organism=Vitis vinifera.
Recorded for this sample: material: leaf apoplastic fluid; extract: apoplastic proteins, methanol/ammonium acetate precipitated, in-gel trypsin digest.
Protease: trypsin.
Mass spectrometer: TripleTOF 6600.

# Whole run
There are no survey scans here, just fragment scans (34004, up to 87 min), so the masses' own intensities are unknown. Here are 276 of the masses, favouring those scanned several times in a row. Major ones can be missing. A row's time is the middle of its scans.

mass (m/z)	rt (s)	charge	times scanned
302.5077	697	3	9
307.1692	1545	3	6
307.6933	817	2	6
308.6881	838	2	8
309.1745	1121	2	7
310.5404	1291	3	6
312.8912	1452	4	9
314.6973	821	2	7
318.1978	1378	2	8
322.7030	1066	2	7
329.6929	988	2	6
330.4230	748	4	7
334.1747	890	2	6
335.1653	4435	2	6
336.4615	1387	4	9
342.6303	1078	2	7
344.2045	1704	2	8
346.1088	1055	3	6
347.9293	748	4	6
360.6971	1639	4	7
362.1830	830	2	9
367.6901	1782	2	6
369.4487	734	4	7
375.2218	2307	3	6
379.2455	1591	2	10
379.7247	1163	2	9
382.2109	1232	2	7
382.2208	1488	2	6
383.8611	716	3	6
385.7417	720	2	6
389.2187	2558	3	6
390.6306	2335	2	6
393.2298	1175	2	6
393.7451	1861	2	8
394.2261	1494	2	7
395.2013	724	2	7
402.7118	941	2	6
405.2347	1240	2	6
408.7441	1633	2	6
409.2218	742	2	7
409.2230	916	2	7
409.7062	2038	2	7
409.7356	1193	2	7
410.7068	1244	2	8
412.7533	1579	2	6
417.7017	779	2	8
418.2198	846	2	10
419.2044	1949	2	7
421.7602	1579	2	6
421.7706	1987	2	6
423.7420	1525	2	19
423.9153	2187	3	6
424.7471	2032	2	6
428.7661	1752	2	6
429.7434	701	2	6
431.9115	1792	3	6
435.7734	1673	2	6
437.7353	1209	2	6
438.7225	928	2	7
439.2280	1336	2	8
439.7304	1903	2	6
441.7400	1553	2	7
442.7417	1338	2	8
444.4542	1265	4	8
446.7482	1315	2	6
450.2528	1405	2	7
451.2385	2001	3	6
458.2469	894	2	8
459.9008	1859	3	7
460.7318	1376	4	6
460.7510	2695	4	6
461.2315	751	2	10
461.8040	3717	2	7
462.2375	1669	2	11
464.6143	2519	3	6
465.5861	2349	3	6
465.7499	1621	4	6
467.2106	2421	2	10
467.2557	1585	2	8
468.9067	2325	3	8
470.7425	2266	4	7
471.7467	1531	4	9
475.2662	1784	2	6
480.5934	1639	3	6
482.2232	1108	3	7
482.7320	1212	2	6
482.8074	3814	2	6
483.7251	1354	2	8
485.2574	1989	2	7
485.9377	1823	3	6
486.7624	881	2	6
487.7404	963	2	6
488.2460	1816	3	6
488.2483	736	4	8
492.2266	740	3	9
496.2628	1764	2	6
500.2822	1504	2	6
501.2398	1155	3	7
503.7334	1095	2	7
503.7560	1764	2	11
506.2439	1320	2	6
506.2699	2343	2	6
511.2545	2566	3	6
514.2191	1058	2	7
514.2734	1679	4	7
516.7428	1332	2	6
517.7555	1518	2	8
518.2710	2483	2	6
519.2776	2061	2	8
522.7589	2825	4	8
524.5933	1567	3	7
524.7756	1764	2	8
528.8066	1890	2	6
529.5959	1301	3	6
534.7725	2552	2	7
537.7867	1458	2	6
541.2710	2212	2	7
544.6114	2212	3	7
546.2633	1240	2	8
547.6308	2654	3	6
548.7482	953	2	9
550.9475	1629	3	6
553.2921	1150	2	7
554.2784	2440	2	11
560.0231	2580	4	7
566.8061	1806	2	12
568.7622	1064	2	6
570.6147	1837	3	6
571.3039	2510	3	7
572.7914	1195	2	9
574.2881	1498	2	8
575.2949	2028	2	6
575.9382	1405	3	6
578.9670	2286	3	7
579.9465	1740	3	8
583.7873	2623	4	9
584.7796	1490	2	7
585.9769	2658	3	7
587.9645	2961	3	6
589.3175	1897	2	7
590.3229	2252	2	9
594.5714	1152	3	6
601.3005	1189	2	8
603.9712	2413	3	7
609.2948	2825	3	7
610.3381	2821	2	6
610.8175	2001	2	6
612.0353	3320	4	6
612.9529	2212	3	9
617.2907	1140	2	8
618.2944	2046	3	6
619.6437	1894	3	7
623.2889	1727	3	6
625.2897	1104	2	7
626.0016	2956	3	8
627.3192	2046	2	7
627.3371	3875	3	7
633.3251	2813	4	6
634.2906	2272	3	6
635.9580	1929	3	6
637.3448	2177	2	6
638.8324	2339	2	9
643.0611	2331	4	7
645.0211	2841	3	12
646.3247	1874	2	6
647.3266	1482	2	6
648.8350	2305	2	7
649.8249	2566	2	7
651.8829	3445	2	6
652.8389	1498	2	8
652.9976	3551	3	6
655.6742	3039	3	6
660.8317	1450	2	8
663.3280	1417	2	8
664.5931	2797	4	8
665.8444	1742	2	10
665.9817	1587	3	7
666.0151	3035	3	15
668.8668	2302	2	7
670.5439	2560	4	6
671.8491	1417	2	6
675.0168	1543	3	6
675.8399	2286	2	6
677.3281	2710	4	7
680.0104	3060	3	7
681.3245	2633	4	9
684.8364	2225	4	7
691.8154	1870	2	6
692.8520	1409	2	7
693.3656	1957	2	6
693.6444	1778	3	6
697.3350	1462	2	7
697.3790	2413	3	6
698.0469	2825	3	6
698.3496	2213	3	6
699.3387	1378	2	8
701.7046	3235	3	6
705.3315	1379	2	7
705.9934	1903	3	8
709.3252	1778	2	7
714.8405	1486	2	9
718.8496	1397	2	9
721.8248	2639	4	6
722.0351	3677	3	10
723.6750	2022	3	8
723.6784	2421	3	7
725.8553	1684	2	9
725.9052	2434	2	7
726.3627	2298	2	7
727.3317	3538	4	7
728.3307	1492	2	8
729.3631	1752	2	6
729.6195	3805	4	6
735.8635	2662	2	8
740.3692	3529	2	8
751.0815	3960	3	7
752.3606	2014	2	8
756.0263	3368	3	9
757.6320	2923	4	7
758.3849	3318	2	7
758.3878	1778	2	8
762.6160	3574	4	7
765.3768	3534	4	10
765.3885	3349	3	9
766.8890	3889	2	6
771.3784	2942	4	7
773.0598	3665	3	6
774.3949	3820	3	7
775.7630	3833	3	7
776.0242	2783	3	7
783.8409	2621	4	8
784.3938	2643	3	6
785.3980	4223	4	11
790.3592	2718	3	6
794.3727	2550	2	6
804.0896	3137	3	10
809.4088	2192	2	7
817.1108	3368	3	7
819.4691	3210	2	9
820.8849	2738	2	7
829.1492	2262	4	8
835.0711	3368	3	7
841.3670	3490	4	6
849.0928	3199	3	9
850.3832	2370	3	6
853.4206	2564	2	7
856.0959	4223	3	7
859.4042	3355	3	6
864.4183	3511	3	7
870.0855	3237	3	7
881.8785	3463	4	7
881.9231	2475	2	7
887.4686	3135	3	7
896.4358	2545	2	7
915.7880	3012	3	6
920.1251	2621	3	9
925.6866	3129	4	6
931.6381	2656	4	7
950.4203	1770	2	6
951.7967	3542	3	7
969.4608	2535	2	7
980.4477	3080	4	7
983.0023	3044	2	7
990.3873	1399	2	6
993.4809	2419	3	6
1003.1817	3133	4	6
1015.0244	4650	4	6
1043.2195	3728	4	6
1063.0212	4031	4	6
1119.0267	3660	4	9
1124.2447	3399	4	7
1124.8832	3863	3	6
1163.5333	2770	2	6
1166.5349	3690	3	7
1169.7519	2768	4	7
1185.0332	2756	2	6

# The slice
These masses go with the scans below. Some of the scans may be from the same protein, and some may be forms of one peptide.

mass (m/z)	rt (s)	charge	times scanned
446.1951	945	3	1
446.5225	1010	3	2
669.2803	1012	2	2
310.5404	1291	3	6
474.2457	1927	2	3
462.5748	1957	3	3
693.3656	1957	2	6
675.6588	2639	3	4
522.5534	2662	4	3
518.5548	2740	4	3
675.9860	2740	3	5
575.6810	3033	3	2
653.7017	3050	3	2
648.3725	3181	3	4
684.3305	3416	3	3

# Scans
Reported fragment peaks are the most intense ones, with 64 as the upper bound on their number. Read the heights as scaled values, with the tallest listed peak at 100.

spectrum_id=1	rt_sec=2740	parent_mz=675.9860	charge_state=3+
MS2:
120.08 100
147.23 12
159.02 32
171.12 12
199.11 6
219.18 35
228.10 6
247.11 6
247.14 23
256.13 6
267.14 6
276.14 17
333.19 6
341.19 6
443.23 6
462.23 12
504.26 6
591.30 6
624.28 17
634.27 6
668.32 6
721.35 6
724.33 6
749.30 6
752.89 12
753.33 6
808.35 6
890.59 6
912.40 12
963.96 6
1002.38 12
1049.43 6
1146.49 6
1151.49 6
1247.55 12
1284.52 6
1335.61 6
Peak annotations: {"y2 +WK": 333.19, "y3 +E": 462.23, "y5 +GD": 634.27, "y6 +N[Deamidated]": 749.30, "y7 +Y": 912.40, "y8 +H": 1049.43, "y10 +PT": 1247.55, "y10^2": 624.28, "y12^2 +IS": 724.33, "y16^2": 963.96, "b2 +VF": 247.14, "y14-NH3^2": 808.35, "b4-H2O": 504.26, "int PT": 199.11, "int FQ": 276.14, "imm(F)": 120.08}
Candidates:
1. VFFQGISPTHYN[Deamidated]GDEWK (confidence 0.98)
Source protein: Protein trichome birefringence-like 41 (TBL41_3, A0A438FHI4)

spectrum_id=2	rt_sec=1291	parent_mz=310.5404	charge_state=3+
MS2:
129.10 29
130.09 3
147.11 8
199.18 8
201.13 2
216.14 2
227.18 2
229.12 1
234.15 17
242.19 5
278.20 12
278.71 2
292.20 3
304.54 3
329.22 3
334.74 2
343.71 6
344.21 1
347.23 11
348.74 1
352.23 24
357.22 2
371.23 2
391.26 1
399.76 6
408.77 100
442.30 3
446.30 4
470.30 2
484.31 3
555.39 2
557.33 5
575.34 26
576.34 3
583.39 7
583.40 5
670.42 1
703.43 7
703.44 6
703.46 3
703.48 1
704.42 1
Peak annotations: {"y1 +K": 147.11, "y2 +S": 234.15, "y3 +L": 347.23, "y4 +V": 446.30, "y5 +E": 575.34, "y6 +K": 703.43, "y6^2": 352.23, "y7^2 +L": 408.77, "b2 +IL": 227.18, "b4 +KE": 484.31, "b5 +V": 583.39, "b5^2": 292.20, "b6^2 +L": 348.74, "y1-H2O": 129.10, "y1-NH3": 130.09, "y2-H2O": 216.14, "y3-H2O": 329.22, "y5-H2O": 557.33, "y6-NH3^2": 343.71, "y7-H2O^2": 399.76, "a2": 199.18, "a5": 555.39, "prec-H2O^3": 304.54, "int LS": 201.13, "int EV": 229.12, "int LK": 242.19, "int KEV": 357.22, "int LKE": 371.23, "int LKEV": 470.30, "y6-NH3^2 13C": 344.21, "y5 13C": 576.34}
Candidates:
1. ILKEVLSK (confidence 0.99)
Source protein: Protein trichome birefringence-like 41 (TBL41_3, A0A438FHI4)

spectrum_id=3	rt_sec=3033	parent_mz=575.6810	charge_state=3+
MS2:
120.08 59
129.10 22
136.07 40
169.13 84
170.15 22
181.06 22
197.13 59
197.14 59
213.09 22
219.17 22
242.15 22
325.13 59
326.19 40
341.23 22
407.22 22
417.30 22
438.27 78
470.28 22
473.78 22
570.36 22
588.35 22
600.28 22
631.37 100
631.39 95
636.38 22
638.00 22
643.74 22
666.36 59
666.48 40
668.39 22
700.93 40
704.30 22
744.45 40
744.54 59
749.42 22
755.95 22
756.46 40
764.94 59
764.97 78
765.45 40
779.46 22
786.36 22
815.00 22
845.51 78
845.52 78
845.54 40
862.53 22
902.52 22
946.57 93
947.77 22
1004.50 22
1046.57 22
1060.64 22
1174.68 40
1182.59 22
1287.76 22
Peak annotations: {"y5": 631.39, "y6 +L": 744.45, "y7 +T": 845.52, "y8 +T": 946.57, "y8^2": 473.78, "y10 +DI": 1174.68, "y11 +L": 1287.76, "y12^2 +L": 700.93, "y13^2 +Q": 764.97, "b2 +PV": 197.13, "b4 +QL": 438.27, "b7 +LDI": 779.46, "y1-H2O": 129.10, "y13-H2O^2": 755.95, "y13-NH3^2": 756.46, "b8-H2O": 862.53, "a2": 169.13}
Candidates:
1. PVQLLDITTLSQLRK (confidence 0.99)
Source protein: Protein trichome birefringence-like 41 (TBL41_3, A0A438FHI4)

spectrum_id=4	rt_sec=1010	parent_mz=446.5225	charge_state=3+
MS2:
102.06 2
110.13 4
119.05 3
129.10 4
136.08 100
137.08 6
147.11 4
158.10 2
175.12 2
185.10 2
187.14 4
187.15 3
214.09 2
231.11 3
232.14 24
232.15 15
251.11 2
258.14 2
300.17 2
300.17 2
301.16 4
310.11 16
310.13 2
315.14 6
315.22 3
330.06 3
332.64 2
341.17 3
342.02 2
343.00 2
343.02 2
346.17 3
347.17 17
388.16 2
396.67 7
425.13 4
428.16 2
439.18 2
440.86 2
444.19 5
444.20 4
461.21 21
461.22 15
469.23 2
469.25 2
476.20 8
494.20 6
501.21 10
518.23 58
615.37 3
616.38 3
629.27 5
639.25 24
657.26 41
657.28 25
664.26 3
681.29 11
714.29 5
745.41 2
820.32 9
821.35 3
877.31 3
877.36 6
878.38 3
Peak annotations: {"y1 +R": 175.12, "y2 +G": 232.14, "y3 +N[Deamidated]": 347.17, "y4 +N": 461.21, "y4^2": 231.11, "y5 +G": 518.23, "y6 +Y": 681.29, "b3 +DGH": 310.11, "b5 +PS": 494.20, "b6 +Y": 657.26, "b7 +Y": 820.32, "b8 +G": 877.36, "b8^2": 439.18, "y1-NH3": 158.10, "y4-NH3": 444.19, "y5-NH3": 501.21, "y5-NH3^2": 251.11, "y6-NH3": 664.26, "y6-NH3^2": 332.64, "b6-H2O": 639.25, "a6": 629.27, "imm(Y)": 136.08, "imm(Y) 13C": 137.08}
Candidates:
1. DGHPSYYGNN[Deamidated]GR (confidence 0.98)
Source protein: Protein trichome birefringence-like 41 (TBL41_3, A0A438FHI4)

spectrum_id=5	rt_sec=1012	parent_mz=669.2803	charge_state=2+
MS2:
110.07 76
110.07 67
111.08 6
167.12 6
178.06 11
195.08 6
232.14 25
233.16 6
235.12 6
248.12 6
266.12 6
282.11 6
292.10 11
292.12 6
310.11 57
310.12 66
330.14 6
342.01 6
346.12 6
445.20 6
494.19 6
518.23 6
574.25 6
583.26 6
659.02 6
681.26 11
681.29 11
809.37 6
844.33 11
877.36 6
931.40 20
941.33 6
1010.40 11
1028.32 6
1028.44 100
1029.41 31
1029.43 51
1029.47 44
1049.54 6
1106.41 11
Same neutral mass as scan 4, at another charge and at about the same time. Recurring here: scan 4's b3, b5, b8, y2, y5 and y6.
Peak annotations: {"y2 +GR": 232.14, "y5 +GNN[Deamidated]": 518.23, "y6 +Y": 681.29, "y7 +Y": 844.33, "y8 +S": 931.40, "y9 +P": 1028.44, "y10^2 +H": 583.26, "b3 +DGH": 310.12, "b5 +PS": 494.19, "b8 +YYG": 877.36, "b10 +NN[Deamidated]": 1106.41, "y3-NH3": 330.14, "y9-H2O": 1010.40, "y10-H2O^2": 574.25, "b3-H2O": 292.10, "a3": 282.11, "int GH": 195.08, "int HP": 235.12, "imm(H)": 110.07, "y9 13C": 1029.43}
Candidates:
1. DGHPSYYGNN[Deamidated]GR (confidence 0.98)
Source protein: Protein trichome birefringence-like 41 (TBL41_3, A0A438FHI4)

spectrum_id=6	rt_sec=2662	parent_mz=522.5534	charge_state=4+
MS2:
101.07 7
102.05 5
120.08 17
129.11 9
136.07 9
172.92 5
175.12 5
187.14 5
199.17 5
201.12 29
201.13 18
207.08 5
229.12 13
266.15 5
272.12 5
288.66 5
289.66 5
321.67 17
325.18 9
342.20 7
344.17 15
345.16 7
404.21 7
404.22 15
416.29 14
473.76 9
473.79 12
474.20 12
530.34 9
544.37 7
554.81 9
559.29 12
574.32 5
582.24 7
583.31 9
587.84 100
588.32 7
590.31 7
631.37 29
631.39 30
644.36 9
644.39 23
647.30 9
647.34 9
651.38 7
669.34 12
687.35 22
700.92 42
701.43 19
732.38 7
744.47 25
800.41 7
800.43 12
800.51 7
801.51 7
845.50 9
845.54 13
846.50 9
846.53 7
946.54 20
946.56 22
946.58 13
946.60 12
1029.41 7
Relative to scan 3, this peptide measures about 362.16 Da heavier. Recurring here: that scan's y5, y6, y8, y8^2 and y12^2. Moved by the same mass: that scan's b2 to 559.29 (b5 here), b4 to 800.43 (b7 here).
Peak annotations: {"y3 +LRK": 416.29, "y4 +Q": 544.37, "y5 +S": 631.39, "y6 +L": 744.47, "y7 +T": 845.50, "y8 +T": 946.58, "y8^2": 473.79, "y9^2 +I": 530.34, "y10^2 +D": 587.84, "y11^2 +L": 644.39, "y12^2 +L": 700.92, "b5": 559.29, "b6 +Q": 687.35, "b6^2": 344.17, "b7 +L": 800.43, "b3-H2O": 345.16, "b6-H2O": 669.34, "a2": 207.08, "int LS": 201.13, "int LD": 229.12, "int LLD": 342.20, "imm(Q)": 101.07, "imm(R)": 129.11, "y7 13C": 846.50}
Candidates:
1. M[Oxidation]SKPVQLLDITTLSQLRK (confidence 0.99)
Source protein: Protein trichome birefringence-like 41 (TBL41_3, A0A438FHI4)

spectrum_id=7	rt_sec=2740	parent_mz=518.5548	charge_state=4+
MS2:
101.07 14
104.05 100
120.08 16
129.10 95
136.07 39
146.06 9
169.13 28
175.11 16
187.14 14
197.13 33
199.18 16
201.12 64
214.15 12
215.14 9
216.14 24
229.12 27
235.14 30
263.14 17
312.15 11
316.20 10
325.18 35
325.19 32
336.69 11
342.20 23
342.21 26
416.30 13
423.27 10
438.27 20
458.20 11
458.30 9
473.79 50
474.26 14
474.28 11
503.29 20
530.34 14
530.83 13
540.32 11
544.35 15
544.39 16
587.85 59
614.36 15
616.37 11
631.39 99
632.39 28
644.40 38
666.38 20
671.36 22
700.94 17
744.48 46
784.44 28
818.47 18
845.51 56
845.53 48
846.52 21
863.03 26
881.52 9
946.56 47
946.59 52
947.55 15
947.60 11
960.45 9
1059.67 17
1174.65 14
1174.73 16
Relative to scan 6, this peptide measures about 15.99 Da lighter. Recurring here: that scan's y3, y5, y6, y8, y8^2, y9^2, y10^2 and y11^2. Moved by the same mass: scan 6's b6 to 671.36, b7 to 784.44.
Peak annotations: {"y3 +LRK": 416.30, "y4 +Q": 544.35, "y5 +S": 631.39, "y5^2": 316.20, "y6 +L": 744.48, "y7 +T": 845.53, "y7^2": 423.27, "y8 +T": 946.56, "y8^2": 473.79, "y9 +I": 1059.67, "y9^2": 530.34, "y10 +D": 1174.65, "y10^2": 587.85, "y11^2 +L": 644.40, "y12^2 +L": 700.94, "y15^2 +PVQ": 863.03, "b6": 671.36, "b7 +L": 784.44, "y1-H2O": 129.10, "y5-NH3": 614.36, "int PV-CO": 169.13, "int IT-CO": 187.14, "int PV": 197.13, "int LS": 201.12, "int IT": 215.14, "int SK": 216.14, "int LD": 229.12, "int PVQ": 325.19, "int LLD": 342.21, "int PVQL": 438.27, "int PVQLLD": 666.38, "imm(Q)": 101.07, "imm(M)": 104.05, "y8^2 13C": 474.28, "y5 13C": 632.39}
Candidates:
1. MSKPVQLLDITTLSQLRK (confidence 0.99)
Source protein: Protein trichome birefringence-like 41 (TBL41_3, A0A438FHI4)

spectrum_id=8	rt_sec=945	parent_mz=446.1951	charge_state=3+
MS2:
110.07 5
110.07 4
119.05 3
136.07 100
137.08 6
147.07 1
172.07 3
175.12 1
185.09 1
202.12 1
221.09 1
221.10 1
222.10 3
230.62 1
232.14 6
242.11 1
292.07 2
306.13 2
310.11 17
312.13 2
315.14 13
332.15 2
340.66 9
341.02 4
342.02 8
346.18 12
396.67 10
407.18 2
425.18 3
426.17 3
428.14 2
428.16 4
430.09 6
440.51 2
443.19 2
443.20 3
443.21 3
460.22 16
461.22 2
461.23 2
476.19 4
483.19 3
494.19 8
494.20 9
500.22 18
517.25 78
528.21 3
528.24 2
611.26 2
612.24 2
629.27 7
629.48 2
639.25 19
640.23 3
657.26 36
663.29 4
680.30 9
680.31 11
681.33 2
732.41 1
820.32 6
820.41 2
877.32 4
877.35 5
Compared with scan 4, the neutral mass is about 0.98 Da lighter. Recurring here: that scan's b3, b5, b6, b7, b8, y1 and y2. Shifted by that mass, divided by the ion's charge: scan 4's y3 to 346.18, y4 to 460.22, y4^2 to 230.62, y5 to 517.25, y6 to 680.31.
Peak annotations: {"y1 +R": 175.12, "y2 +G": 232.14, "y3 +N": 346.18, "y4 +N": 460.22, "y4^2": 230.62, "y5 +G": 517.25, "y6 +Y": 680.31, "y6^2": 340.66, "y11^2": 611.26, "b3 +DGH": 310.11, "b5 +PS": 494.20, "b6 +Y": 657.26, "b7 +Y": 820.32, "b8 +G": 877.35, "y4-NH3": 443.20, "y4-NH3^2": 222.10, "y5-NH3": 500.22, "y6-NH3": 663.29, "y6-NH3^2": 332.15, "b5-H2O": 476.19, "b6-H2O": 639.25, "a6": 629.27, "prec-NH3^3": 440.51, "int GN": 172.07, "int PS": 185.09, "int YG": 221.10, "imm(H)": 110.07, "imm(Y)": 136.07, "imm(Y) 13C": 137.08, "y4 13C": 461.22, "y4 13C": 461.23}
Candidates:
1. DGHPSYYGNNGR (confidence 0.99)
Source protein: Protein trichome birefringence-like 41 (TBL41_3, A0A438FHI4)

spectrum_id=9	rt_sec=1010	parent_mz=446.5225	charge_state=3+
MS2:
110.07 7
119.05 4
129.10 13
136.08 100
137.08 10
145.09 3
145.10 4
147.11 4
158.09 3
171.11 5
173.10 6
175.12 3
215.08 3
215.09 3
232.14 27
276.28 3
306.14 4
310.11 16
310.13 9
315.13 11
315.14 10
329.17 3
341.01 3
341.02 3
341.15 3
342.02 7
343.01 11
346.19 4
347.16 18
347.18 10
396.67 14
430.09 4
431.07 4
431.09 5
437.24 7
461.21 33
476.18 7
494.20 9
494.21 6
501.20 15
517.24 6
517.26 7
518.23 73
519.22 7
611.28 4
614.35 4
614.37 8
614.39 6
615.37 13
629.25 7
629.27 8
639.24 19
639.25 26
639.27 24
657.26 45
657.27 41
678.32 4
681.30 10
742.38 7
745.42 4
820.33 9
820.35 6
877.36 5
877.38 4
The same precursor as scan 4 and at about the same time. Shared peaks include scan 4's b7, b8, y1, y2, y3, y4, y5 and y6.
Peak annotations: {"y1 +R": 175.12, "y2 +G": 232.14, "y3 +N[Deamidated]": 347.16, "y4 +N": 461.21, "y5 +G": 518.23, "y6 +Y": 681.30, "y6^2": 341.15, "b3 +DGH": 310.11, "b5 +PS": 494.20, "b6 +Y": 657.26, "b7 +Y": 820.33, "b8 +G": 877.36, "y1-NH3": 158.09, "y5-NH3": 501.20, "b5-H2O": 476.18, "b6-H2O": 639.25, "a6": 629.27, "imm(H)": 110.07, "imm(Y)": 136.08}
Candidates:
1. DGHPSYYGNN[Deamidated]GR (confidence 0.95)
2. DGHPSYYGN[Deamidated]NGR (confidence 0.05)
Source protein: Protein trichome birefringence-like 41 (TBL41_3, A0A438FHI4)

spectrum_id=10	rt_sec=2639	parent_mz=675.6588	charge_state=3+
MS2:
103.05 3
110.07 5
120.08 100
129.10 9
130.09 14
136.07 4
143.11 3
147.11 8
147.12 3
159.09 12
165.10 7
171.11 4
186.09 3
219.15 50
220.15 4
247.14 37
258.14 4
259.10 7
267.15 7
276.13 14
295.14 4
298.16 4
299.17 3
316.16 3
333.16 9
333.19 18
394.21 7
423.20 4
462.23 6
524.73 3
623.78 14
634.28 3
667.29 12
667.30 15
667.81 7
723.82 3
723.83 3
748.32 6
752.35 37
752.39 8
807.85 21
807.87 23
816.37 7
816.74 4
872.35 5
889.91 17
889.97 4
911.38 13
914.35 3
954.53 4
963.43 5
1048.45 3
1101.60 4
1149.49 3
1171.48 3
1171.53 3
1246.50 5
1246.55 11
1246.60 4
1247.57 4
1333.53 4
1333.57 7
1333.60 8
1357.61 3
Relative to scan 1, this peptide measures about 0.98 Da lighter. Shared peaks include that scan's b2, y2, y3 and y5. Shifted by that mass, divided by the ion's charge: scan 1's y6 to 748.32, y8 to 1048.45, y10 to 1246.55, y10^2 to 623.78, y12^2 to 723.83.
Peak annotations: {"y1 +K": 147.11, "y2 +W": 333.19, "y3 +E": 462.23, "y5 +GD": 634.28, "y6 +N": 748.32, "y7 +Y": 911.38, "y8 +H": 1048.45, "y8^2": 524.73, "y9 +T": 1149.49, "y10 +P": 1246.55, "y10^2": 623.78, "y11 +S": 1333.57, "y11^2": 667.30, "y12^2 +I": 723.83, "y13^2 +G": 752.35, "y14^2 +Q": 816.37, "y15^2 +F": 889.91, "y16^2 +F": 963.43, "b2 +VF": 247.14, "b3 +F": 394.21, "y1-H2O": 129.10, "y1-NH3": 130.09, "y2-NH3": 316.16, "y14-NH3^2": 807.87, "a2": 219.15, "int GI-CO": 143.11, "int GI": 171.11, "int QG": 186.09, "int GIS": 258.14, "int FF-CO": 267.15, "int FQ": 276.13, "int FF": 295.14, "int QGI": 299.17, "int FQG": 333.16, "int FFQ": 423.20, "imm(H)": 110.07, "imm(F)": 120.08, "imm(Y)": 136.07, "imm(W)": 159.09, "a2 13C": 220.15, "y10 13C": 1247.57}
Candidates:
1. VFFQGISPTHYNGDEWK (confidence 0.99)
Source protein: Protein trichome birefringence-like 41 (TBL41_3, A0A438FHI4)

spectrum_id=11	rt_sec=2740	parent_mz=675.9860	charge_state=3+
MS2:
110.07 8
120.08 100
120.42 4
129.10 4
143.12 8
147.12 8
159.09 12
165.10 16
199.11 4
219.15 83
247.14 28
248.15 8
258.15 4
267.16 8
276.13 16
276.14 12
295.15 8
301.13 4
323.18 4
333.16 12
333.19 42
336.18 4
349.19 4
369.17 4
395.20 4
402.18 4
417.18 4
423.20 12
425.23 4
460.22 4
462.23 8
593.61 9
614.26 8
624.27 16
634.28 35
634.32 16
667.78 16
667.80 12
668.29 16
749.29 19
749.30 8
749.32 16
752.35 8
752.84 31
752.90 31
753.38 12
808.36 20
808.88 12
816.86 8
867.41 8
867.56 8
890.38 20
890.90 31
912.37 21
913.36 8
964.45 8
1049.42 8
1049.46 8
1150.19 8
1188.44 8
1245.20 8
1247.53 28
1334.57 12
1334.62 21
Same precursor as scan 1 and at about the same time. Shared peaks include that scan's b2, y2, y3, y5, y6, y8, y10 and y10^2.
Peak annotations: {"y1 +K": 147.12, "y2 +W": 333.19, "y3 +E": 462.23, "y5 +GD": 634.28, "y6 +N[Deamidated]": 749.30, "y7 +Y": 912.37, "y8 +H": 1049.42, "y10 +PT": 1247.53, "y10^2": 624.27, "y11 +S": 1334.57, "y11^2": 667.78, "y13^2 +GI": 752.84, "y14^2 +Q": 816.86, "y15^2 +F": 890.38, "b2 +VF": 247.14, "y1-H2O": 129.10, "y14-NH3^2": 808.36, "a2": 219.15, "int PT": 199.11, "int FQ": 276.13, "int FF": 295.15, "int FQG": 333.16, "int THY": 402.18, "int FFQ": 423.20, "int PTHYN[Deamidated]": 614.26, "imm(H)": 110.07, "imm(F)": 120.08, "imm(W)": 159.09, "y11^2 13C": 668.29, "y15^2 13C": 890.90, "y7 13C": 913.36}
Candidates:
1. VFFQGISPTHYN[Deamidated]GDEWK (confidence 0.99)
Source protein: Protein trichome birefringence-like 41 (TBL41_3, A0A438FHI4)

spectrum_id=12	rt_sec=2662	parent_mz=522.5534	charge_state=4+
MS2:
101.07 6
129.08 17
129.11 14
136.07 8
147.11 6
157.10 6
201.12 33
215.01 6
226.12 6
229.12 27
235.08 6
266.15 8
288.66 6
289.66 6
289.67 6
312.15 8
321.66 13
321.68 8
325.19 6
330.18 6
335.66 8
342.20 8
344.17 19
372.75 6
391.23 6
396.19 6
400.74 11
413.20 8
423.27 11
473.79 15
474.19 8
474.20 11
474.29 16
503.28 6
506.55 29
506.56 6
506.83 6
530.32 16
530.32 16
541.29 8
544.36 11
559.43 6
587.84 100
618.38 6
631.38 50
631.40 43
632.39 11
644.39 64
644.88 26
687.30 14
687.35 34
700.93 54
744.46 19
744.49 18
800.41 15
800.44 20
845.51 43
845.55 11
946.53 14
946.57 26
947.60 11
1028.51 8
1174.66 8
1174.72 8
The same precursor as scan 6 and at about the same time. Shared peaks include scan 6's y6, y7, y8, y8^2, y9^2, y10^2, y11^2 and y12^2.
Peak annotations: {"y1 +K": 147.11, "y4 +QLR": 544.36, "y5 +S": 631.40, "y6 +L": 744.46, "y6^2": 372.75, "y7 +T": 845.51, "y7^2": 423.27, "y8 +T": 946.57, "y8^2": 473.79, "y9^2 +I": 530.32, "y10 +D": 1174.66, "y10^2": 587.84, "y11^2 +L": 644.39, "y12^2 +L": 700.93, "y16^3": 618.38, "b2 +M[Oxidation]S": 235.08, "b6": 687.35, "b6^2": 344.17, "b7 +L": 800.44, "b9 +LD": 1028.51, "y1-H2O": 129.11, "b5-H2O": 541.29, "b6-NH3^2": 335.66, "prec-CH4SO^4": 506.55, "int LS": 201.12, "int PVQ": 325.19, "int LLD": 342.20, "imm(Q)": 101.07, "y8^2 13C": 474.29, "y5 13C": 632.39}
Candidates:
1. M[Oxidation]SKPVQLLDITTLSQLRK (confidence 0.99)
Source protein: Protein trichome birefringence-like 41 (TBL41_3, A0A438FHI4)

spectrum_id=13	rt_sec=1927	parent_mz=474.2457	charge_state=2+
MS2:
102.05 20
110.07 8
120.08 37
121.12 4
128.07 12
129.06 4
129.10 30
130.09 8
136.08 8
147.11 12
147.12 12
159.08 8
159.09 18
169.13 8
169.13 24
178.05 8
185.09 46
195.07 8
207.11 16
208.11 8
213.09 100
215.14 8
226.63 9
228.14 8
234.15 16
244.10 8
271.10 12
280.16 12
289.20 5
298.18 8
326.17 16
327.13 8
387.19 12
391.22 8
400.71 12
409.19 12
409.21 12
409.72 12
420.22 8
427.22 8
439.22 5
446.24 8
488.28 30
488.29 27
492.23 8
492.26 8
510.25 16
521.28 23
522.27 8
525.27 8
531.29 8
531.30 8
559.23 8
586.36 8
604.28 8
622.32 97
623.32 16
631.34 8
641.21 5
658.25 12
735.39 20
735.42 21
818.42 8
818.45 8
Peak annotations: nothing assigned
Candidates: unassigned

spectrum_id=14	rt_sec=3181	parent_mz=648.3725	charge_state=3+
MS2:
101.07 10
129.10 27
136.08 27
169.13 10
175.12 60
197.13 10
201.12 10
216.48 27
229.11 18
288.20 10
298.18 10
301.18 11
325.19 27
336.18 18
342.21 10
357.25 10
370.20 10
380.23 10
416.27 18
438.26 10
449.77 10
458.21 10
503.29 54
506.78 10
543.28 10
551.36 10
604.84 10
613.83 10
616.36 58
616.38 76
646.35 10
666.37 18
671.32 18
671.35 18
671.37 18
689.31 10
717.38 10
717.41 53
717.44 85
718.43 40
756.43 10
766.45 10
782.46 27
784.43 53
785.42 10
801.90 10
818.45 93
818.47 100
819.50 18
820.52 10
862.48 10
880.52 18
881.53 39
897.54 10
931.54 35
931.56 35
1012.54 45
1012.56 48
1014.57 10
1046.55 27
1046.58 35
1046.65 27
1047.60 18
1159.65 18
Relative to scan 7, the neutral mass is about 128.09 Da lighter. The peaks in common include that scan's b6 and b7. Shifted by that mass: that scan's y3 to 288.20 (y2 here), y5 to 503.29 (y4 here), y6 to 616.38 (y5 here), y7 to 717.44 (y6 here), y8 to 818.47 (y7 here).
Peak annotations: {"y1 +R": 175.12, "y2 +L": 288.20, "y3 +Q": 416.27, "y4 +S": 503.29, "y5 +L": 616.38, "y6 +T": 717.44, "y7 +T": 818.47, "y8 +I": 931.56, "y9 +D": 1046.58, "y10 +L": 1159.65, "b5": 543.28, "b6 +Q": 671.35, "b6^2": 336.18, "b7 +L": 784.43, "b8 +L": 897.54, "b9 +D": 1012.56, "b9^2": 506.78, "b11^2 +IT": 613.83, "b7-H2O": 766.45, "b8-NH3": 880.52, "b11-H2O^2": 604.84, "a7": 756.43, "int PV": 197.13, "int PVQ": 325.19, "int PVQLL": 551.36, "int PVQLLD": 666.37, "imm(Q)": 101.07, "y6 13C": 718.43, "y9 13C": 1047.60}
Candidates:
1. MSKPVQLLDITTLSQLR (confidence 0.99)
Source protein: Protein trichome birefringence-like 41 (TBL41_3, A0A438FHI4)

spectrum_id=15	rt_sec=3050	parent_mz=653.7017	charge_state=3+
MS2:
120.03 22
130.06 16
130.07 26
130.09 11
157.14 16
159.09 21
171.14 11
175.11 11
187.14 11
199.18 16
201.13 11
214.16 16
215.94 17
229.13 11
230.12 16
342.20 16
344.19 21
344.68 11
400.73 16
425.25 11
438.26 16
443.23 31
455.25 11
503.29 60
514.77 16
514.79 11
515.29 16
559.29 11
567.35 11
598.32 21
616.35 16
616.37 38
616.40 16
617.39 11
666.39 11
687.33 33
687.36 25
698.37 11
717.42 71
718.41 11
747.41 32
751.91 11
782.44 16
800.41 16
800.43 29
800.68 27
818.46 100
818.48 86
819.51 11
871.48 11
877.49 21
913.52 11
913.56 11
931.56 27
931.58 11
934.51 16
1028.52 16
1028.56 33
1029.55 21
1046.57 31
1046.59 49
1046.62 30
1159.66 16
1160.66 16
Against scan 14, the neutral mass is about 15.99 Da heavier. The peaks in common include scan 14's y1, y4, y5, y6, y7, y8, y9 and y10. Shifted by that mass, divided by the ion's charge: scan 14's b7 to 800.43, b8 to 913.52, b9 to 1028.56, b9^2 to 514.77.
Peak annotations: {"y1 +R": 175.11, "y4 +SQL": 503.29, "y5 +L": 616.37, "y6 +T": 717.42, "y7 +T": 818.48, "y8 +I": 931.56, "y9 +D": 1046.59, "y10 +L": 1159.66, "b5": 559.29, "b6 +Q": 687.36, "b6^2": 344.19, "b7 +L": 800.43, "b7^2": 400.73, "b8 +L": 913.52, "b9 +D": 1028.56, "b9^2": 514.77, "y8-H2O": 913.56, "y9-NH3": 1029.55, "y9-H2O^2": 514.79, "y9-NH3^2": 515.29, "b7-H2O": 782.44, "int LS": 201.13, "int LLD": 342.20, "int PVQL": 438.26, "int PVQLLD": 666.39, "b6^2 13C": 344.68, "y5 13C": 617.39, "y10 13C": 1160.66}
Candidates:
1. M[Oxidation]SKPVQLLDITTLSQLR (confidence 0.99)
Source protein: Protein trichome birefringence-like 41 (TBL41_3, A0A438FHI4)

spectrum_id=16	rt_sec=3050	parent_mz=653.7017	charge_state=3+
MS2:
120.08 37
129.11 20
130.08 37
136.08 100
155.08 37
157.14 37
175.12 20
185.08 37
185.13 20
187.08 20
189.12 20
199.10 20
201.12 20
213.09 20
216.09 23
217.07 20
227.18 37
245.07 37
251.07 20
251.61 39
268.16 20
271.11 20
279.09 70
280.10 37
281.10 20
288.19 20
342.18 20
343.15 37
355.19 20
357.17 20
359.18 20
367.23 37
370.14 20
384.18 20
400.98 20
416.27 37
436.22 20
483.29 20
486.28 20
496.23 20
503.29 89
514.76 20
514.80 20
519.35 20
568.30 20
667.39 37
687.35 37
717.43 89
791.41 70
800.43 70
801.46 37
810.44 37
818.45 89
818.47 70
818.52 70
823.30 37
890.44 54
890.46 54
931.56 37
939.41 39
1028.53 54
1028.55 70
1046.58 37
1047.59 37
Same precursor as scan 15 and at about the same time. Recurring here: scan 15's b9, b9^2, y1, y4, y6, y7, y8 and y9.
Peak annotations: {"y1 +R": 175.12, "y2 +L": 288.19, "y3 +Q": 416.27, "y4 +S": 503.29, "y6 +TL": 717.43, "y7 +T": 818.47, "y8 +I": 931.56, "y9 +D": 1046.58, "b6": 687.35, "b7 +L": 800.43, "b9 +LD": 1028.55, "b9^2": 514.76, "y4-NH3": 486.28, "y7-NH3": 801.46, "y9-H2O^2": 514.80, "y9 13C": 1047.59}
Candidates:
1. M[Oxidation]SKPVQLLDITTLSQLR (confidence 0.99)
Source protein: Protein trichome birefringence-like 41 (TBL41_3, A0A438FHI4)

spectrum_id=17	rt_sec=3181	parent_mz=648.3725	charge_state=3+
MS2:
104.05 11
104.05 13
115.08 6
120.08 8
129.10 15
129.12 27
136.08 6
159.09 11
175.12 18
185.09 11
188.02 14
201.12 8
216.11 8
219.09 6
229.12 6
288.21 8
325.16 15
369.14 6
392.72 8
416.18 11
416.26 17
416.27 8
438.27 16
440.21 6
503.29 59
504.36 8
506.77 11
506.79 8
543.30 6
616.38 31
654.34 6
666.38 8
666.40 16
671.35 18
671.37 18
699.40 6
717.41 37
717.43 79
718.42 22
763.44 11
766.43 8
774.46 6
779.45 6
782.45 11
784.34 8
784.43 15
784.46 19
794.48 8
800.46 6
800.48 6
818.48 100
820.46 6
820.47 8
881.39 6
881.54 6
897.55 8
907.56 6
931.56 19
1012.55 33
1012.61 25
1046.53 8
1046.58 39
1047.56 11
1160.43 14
Same precursor as scan 14 and at about the same time. Recurring here: that scan's y1, y2, y4, y5, y6, y7, y8 and y9.
Peak annotations: {"y1 +R": 175.12, "y2 +L": 288.21, "y3 +Q": 416.26, "y4 +S": 503.29, "y5 +L": 616.38, "y6 +T": 717.43, "y7 +T": 818.48, "y8 +I": 931.56, "y9 +D": 1046.58, "b2 +MS": 219.09, "b5 +KPV": 543.30, "b6 +Q": 671.35, "b7 +L": 784.43, "b7^2": 392.72, "b8 +L": 897.55, "b9 +D": 1012.55, "b9^2": 506.77, "y6-H2O": 699.40, "y7-H2O": 800.46, "b6-NH3": 654.34, "b7-H2O": 766.43, "int LS": 201.12, "int LD": 229.12, "int PVQL": 438.27, "int PVQLLD": 666.38, "imm(M)": 104.05}
Candidates:
1. MSKPVQLLDITTLSQLR (confidence 0.99)
Source protein: Protein trichome birefringence-like 41 (TBL41_3, A0A438FHI4)

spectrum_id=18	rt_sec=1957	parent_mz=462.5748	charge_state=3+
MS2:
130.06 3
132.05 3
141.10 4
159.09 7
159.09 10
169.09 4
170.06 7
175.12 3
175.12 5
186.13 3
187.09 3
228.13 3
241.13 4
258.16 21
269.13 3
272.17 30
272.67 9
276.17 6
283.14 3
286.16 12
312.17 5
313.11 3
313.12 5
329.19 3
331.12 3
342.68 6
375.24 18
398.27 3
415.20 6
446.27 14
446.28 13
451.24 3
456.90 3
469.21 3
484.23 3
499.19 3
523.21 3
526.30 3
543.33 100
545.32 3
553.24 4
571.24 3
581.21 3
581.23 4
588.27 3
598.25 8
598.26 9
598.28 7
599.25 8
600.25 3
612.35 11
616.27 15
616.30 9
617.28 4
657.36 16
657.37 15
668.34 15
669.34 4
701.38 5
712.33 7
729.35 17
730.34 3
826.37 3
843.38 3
Peak annotations: {"y1 +R": 175.12, "y2 +T": 276.17, "y3 +V": 375.24, "y4 +A": 446.28, "y5 +P": 543.33, "y5^2": 272.17, "y6 +N": 657.37, "y6^2": 329.19, "b2 +WV": 286.16, "b3 +E": 415.20, "b5 +SN": 616.27, "b6 +I": 729.35, "b7 +N": 843.38, "y5-NH3": 526.30, "b4-H2O": 484.23, "b5-H2O": 598.26, "b5-NH3": 599.25, "b6-NH3": 712.33, "b7-NH3": 826.37, "a2": 258.16, "a5": 588.27, "prec-NH3^3": 456.90, "int PA-CO": 141.10, "int PA": 169.09, "int NI": 228.13, "int NPA": 283.14, "int ESN-H2O": 313.12, "int ESN": 331.12, "imm(W)": 159.09, "y5^2 13C": 272.67, "b5-NH3 13C": 600.25, "b5 13C": 617.28}
Candidates:
1. WVESNINPAVTR (confidence 0.90)
Source protein: Protein trichome birefringence-like 41 (TBL41_3, A0A438FHI4)

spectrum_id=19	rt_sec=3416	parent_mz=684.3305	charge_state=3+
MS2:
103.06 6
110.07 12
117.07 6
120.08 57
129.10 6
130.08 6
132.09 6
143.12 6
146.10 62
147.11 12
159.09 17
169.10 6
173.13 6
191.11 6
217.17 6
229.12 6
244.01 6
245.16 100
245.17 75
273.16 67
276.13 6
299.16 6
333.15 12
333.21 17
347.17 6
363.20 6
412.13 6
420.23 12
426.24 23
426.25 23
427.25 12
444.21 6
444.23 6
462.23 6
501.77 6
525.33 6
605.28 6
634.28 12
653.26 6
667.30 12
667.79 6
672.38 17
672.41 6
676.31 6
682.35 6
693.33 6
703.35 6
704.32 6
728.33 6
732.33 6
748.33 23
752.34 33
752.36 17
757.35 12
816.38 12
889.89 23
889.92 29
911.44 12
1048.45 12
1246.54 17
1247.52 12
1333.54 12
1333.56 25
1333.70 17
Compared with scan 10, this peptide measures about 26.02 Da heavier. The peaks in common include scan 10's y6, y8, y10, y11, y11^2, y13^2, y14^2 and y15^2. Moved by the same mass: scan 10's b2 to 273.16, b3 to 420.23.
Peak annotations: {"y1 +K": 147.11, "y3 +EW": 462.23, "y5 +GD": 634.28, "y6 +N": 748.33, "y8 +HY": 1048.45, "y10 +PT": 1246.54, "y11 +S": 1333.56, "y11^2": 667.30, "y13^2 +GI": 752.34, "y14^2 +Q": 816.38, "y15^2 +F": 889.92, "b2 +[Delta:H(2)C(2)]-VF": 273.16, "b3 +F": 420.23, "b5 +QG": 605.28, "y1-H2O": 129.10, "y1-NH3": 130.08, "y3-H2O": 444.23, "a2": 245.16, "int FQ": 276.13, "int FQG": 333.15, "imm(F)": 120.08, "imm(W)": 159.09}
Candidates:
1. [Delta:H(2)C(2)]-VFFQGISPTHYNGDEWK (confidence 0.75)
2. another sequence or form (confidence 0.25)
Source protein: Protein trichome birefringence-like 41 (TBL41_3, A0A438FHI4), if the peptide is right

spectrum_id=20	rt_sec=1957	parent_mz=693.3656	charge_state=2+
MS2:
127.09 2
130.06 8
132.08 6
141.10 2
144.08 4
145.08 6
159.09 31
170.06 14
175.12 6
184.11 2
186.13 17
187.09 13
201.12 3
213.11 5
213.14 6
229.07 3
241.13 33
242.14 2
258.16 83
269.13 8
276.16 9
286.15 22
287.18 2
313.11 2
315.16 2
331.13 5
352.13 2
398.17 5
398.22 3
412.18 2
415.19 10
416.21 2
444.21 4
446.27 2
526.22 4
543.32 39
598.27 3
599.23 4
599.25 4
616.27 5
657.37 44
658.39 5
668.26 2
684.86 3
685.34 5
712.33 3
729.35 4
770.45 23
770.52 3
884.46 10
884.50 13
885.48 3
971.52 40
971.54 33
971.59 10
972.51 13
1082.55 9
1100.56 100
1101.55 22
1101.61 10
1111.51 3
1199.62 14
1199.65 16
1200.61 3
Same neutral mass as scan 18, at another charge and at about the same time. The peaks in common include scan 18's b2, b3, b5, b6, y1, y2, y5 and y6.
Peak annotations: {"y1 +R": 175.12, "y2 +T": 276.16, "y4 +AV": 446.27, "y5 +P": 543.32, "y6 +N": 657.37, "y7 +I": 770.45, "y8 +N": 884.50, "y9 +S": 971.52, "y10 +E": 1100.56, "y11 +V": 1199.65, "b2 +WV": 286.15, "b3 +E": 415.19, "b5 +SN": 616.27, "b6 +I": 729.35, "y10-H2O": 1082.55, "b5-H2O": 598.27, "b5-NH3": 599.25, "b6-NH3": 712.33, "a2": 258.16, "int VT": 201.12, "int ESN-H2O": 313.11, "int ESN": 331.13, "int ESNI": 444.21, "imm(W)": 159.09, "y10 13C": 1101.55}
Candidates:
1. WVESNINPAVTR (confidence 0.99)
Source protein: Protein trichome birefringence-like 41 (TBL41_3, A0A438FHI4)

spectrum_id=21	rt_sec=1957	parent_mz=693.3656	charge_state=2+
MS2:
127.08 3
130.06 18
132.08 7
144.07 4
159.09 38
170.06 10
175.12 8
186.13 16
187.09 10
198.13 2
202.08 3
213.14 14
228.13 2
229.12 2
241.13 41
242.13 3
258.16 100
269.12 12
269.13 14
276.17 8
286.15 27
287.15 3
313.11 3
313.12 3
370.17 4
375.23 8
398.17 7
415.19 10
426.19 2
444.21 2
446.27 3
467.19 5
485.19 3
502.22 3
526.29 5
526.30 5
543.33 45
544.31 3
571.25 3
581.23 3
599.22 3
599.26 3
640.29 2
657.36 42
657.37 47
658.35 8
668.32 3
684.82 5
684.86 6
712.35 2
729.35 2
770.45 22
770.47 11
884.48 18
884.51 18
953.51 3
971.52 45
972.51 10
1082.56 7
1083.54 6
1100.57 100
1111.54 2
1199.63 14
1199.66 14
Same precursor as scan 20 and at about the same time. Shared peaks include that scan's y4, y5, y6, y7, y8, y9, y10 and y11.
Peak annotations: {"y1 +R": 175.12, "y2 +T": 276.17, "y3 +V": 375.23, "y4 +A": 446.27, "y5 +P": 543.33, "y6 +N": 657.37, "y7 +I": 770.45, "y8 +N": 884.48, "y9 +S": 971.52, "y10 +E": 1100.57, "y11 +V": 1199.63, "b2 +WV": 286.15, "b3 +E": 415.19, "b4 +S": 502.22, "b6 +NI": 729.35, "y5-NH3": 526.30, "y9-H2O": 953.51, "y10-H2O": 1082.56, "y10-NH3": 1083.54, "a2": 258.16, "int SN": 202.08, "int NI": 228.13, "int VE": 229.12, "int ESNI": 444.21, "imm(W)": 159.09}
Candidates:
1. WVESNINPAVTR (confidence 0.99)
Source protein: Protein trichome birefringence-like 41 (TBL41_3, A0A438FHI4)

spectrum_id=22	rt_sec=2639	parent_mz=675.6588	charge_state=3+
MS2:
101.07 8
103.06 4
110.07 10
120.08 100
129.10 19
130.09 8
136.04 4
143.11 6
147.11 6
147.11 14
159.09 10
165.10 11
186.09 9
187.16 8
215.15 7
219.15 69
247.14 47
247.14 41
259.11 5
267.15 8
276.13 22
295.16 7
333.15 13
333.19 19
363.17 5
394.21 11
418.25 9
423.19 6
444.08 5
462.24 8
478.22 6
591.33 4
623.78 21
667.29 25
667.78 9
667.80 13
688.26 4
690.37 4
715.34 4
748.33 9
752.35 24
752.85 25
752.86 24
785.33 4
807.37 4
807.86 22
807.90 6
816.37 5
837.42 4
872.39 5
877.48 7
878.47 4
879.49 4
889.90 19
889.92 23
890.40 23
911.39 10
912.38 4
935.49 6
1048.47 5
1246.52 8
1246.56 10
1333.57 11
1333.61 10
Same precursor as scan 10 and at about the same time. Shared peaks include that scan's y7, y10, y10^2, y11, y11^2, y13^2, y14^2 and y15^2.
Peak annotations: {"y1 +K": 147.11, "y2 +W": 333.19, "y3 +E": 462.24, "y6 +NGD": 748.33, "y7 +Y": 911.39, "y8 +H": 1048.47, "y10 +PT": 1246.56, "y10^2": 623.78, "y11 +S": 1333.57, "y11^2": 667.29, "y13^2 +GI": 752.35, "y14^2 +Q": 816.37, "y15^2 +F": 889.90, "b2 +VF": 247.14, "b3 +F": 394.21, "y1-H2O": 129.10, "y1-NH3": 130.09, "y12-NH3^2": 715.34, "y14-H2O^2": 807.37, "y14-NH3^2": 807.86, "a2": 219.15, "int QG": 186.09, "int FQ": 276.13, "int FQG": 333.15, "int SPTH": 423.19, "imm(Q)": 101.07, "imm(H)": 110.07, "imm(F)": 120.08, "imm(W)": 159.09, "y11^2 13C": 667.80, "y13^2 13C": 752.85, "y15^2 13C": 890.40, "y7 13C": 912.38}
Candidates:
1. VFFQGISPTHYNGDEWK (confidence 0.99)
Source protein: Protein trichome birefringence-like 41 (TBL41_3, A0A438FHI4)

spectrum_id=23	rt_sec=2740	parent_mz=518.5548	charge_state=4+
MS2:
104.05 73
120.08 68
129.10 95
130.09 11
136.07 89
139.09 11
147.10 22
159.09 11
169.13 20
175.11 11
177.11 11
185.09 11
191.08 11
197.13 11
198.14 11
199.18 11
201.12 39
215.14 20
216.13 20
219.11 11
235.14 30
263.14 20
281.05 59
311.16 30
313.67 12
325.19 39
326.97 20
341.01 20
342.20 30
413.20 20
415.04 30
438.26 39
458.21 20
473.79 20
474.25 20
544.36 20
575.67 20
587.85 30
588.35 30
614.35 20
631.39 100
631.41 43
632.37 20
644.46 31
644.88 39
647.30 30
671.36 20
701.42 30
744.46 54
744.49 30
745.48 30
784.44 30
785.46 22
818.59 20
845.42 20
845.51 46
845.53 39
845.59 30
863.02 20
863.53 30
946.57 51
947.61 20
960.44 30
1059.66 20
The same precursor as scan 7 and at about the same time. Recurring here: that scan's y4, y5, y7, y8, y8^2, y9, y10^2 and y15^2.
Peak annotations: {"y4": 544.36, "y5 +S": 631.39, "y6 +L": 744.46, "y7 +T": 845.53, "y8 +T": 946.57, "y8^2": 473.79, "y9 +I": 1059.66, "y10^2 +D": 587.85, "y15^2": 863.02, "y15^3": 575.67, "b6": 671.36, "b7 +L": 784.44, "y1-H2O": 129.10, "y1-NH3": 130.09, "y5-NH3": 614.35, "a2": 191.08, "int PVQ": 325.19, "int LLD": 342.20, "imm(M)": 104.05, "y10^2 13C": 588.35, "y15^2 13C": 863.53}
Candidates:
1. MSKPVQLLDITTLSQLRK (confidence 0.99)
Source protein: Protein trichome birefringence-like 41 (TBL41_3, A0A438FHI4)

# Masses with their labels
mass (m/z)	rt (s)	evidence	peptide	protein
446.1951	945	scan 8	DGHPSYYGNNGR	Protein trichome birefringence-like 41 (A0A438FHI4)
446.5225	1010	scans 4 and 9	DGHPSYYGNN[Deamidated]GR	Protein trichome birefringence-like 41 (A0A438FHI4)
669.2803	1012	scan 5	DGHPSYYGNN[Deamidated]GR	Protein trichome birefringence-like 41 (A0A438FHI4)
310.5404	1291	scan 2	ILKEVLSK	Protein trichome birefringence-like 41 (A0A438FHI4)
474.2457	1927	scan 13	unlabelled	-
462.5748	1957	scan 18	WVESNINPAVTR	Protein trichome birefringence-like 41 (A0A438FHI4)
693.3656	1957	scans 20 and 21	WVESNINPAVTR	Protein trichome birefringence-like 41 (A0A438FHI4)
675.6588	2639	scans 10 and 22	VFFQGISPTHYNGDEWK	Protein trichome birefringence-like 41 (A0A438FHI4)
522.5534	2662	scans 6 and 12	M[Oxidation]SKPVQLLDITTLSQLRK	Protein trichome birefringence-like 41 (A0A438FHI4)
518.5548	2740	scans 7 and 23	MSKPVQLLDITTLSQLRK	Protein trichome birefringence-like 41 (A0A438FHI4)
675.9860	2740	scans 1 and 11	VFFQGISPTHYN[Deamidated]GDEWK	Protein trichome birefringence-like 41 (A0A438FHI4)
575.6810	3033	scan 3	PVQLLDITTLSQLRK	Protein trichome birefringence-like 41 (A0A438FHI4)
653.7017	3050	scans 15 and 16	M[Oxidation]SKPVQLLDITTLSQLR	Protein trichome birefringence-like 41 (A0A438FHI4)
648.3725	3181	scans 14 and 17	MSKPVQLLDITTLSQLR	Protein trichome birefringence-like 41 (A0A438FHI4)
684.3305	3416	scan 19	[Delta:H(2)C(2)]-VFFQGISPTHYNGDEWK (uncertain)	Protein trichome birefringence-like 41 (A0A438FHI4), if the peptide is right

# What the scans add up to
- Scans 1, 2, 3, 4, 5, 6, 7, 8, 9, 10, 11, 12, 14, 15, 16, 17, 18, 20, 21, 22 and 23: 7 peptides of Protein trichome birefringence-like 41 (TBL41_3, A0A438FHI4). These scans cover residues 559-587 and 616-653 of its 681 residues. Scan 19 may belong here too.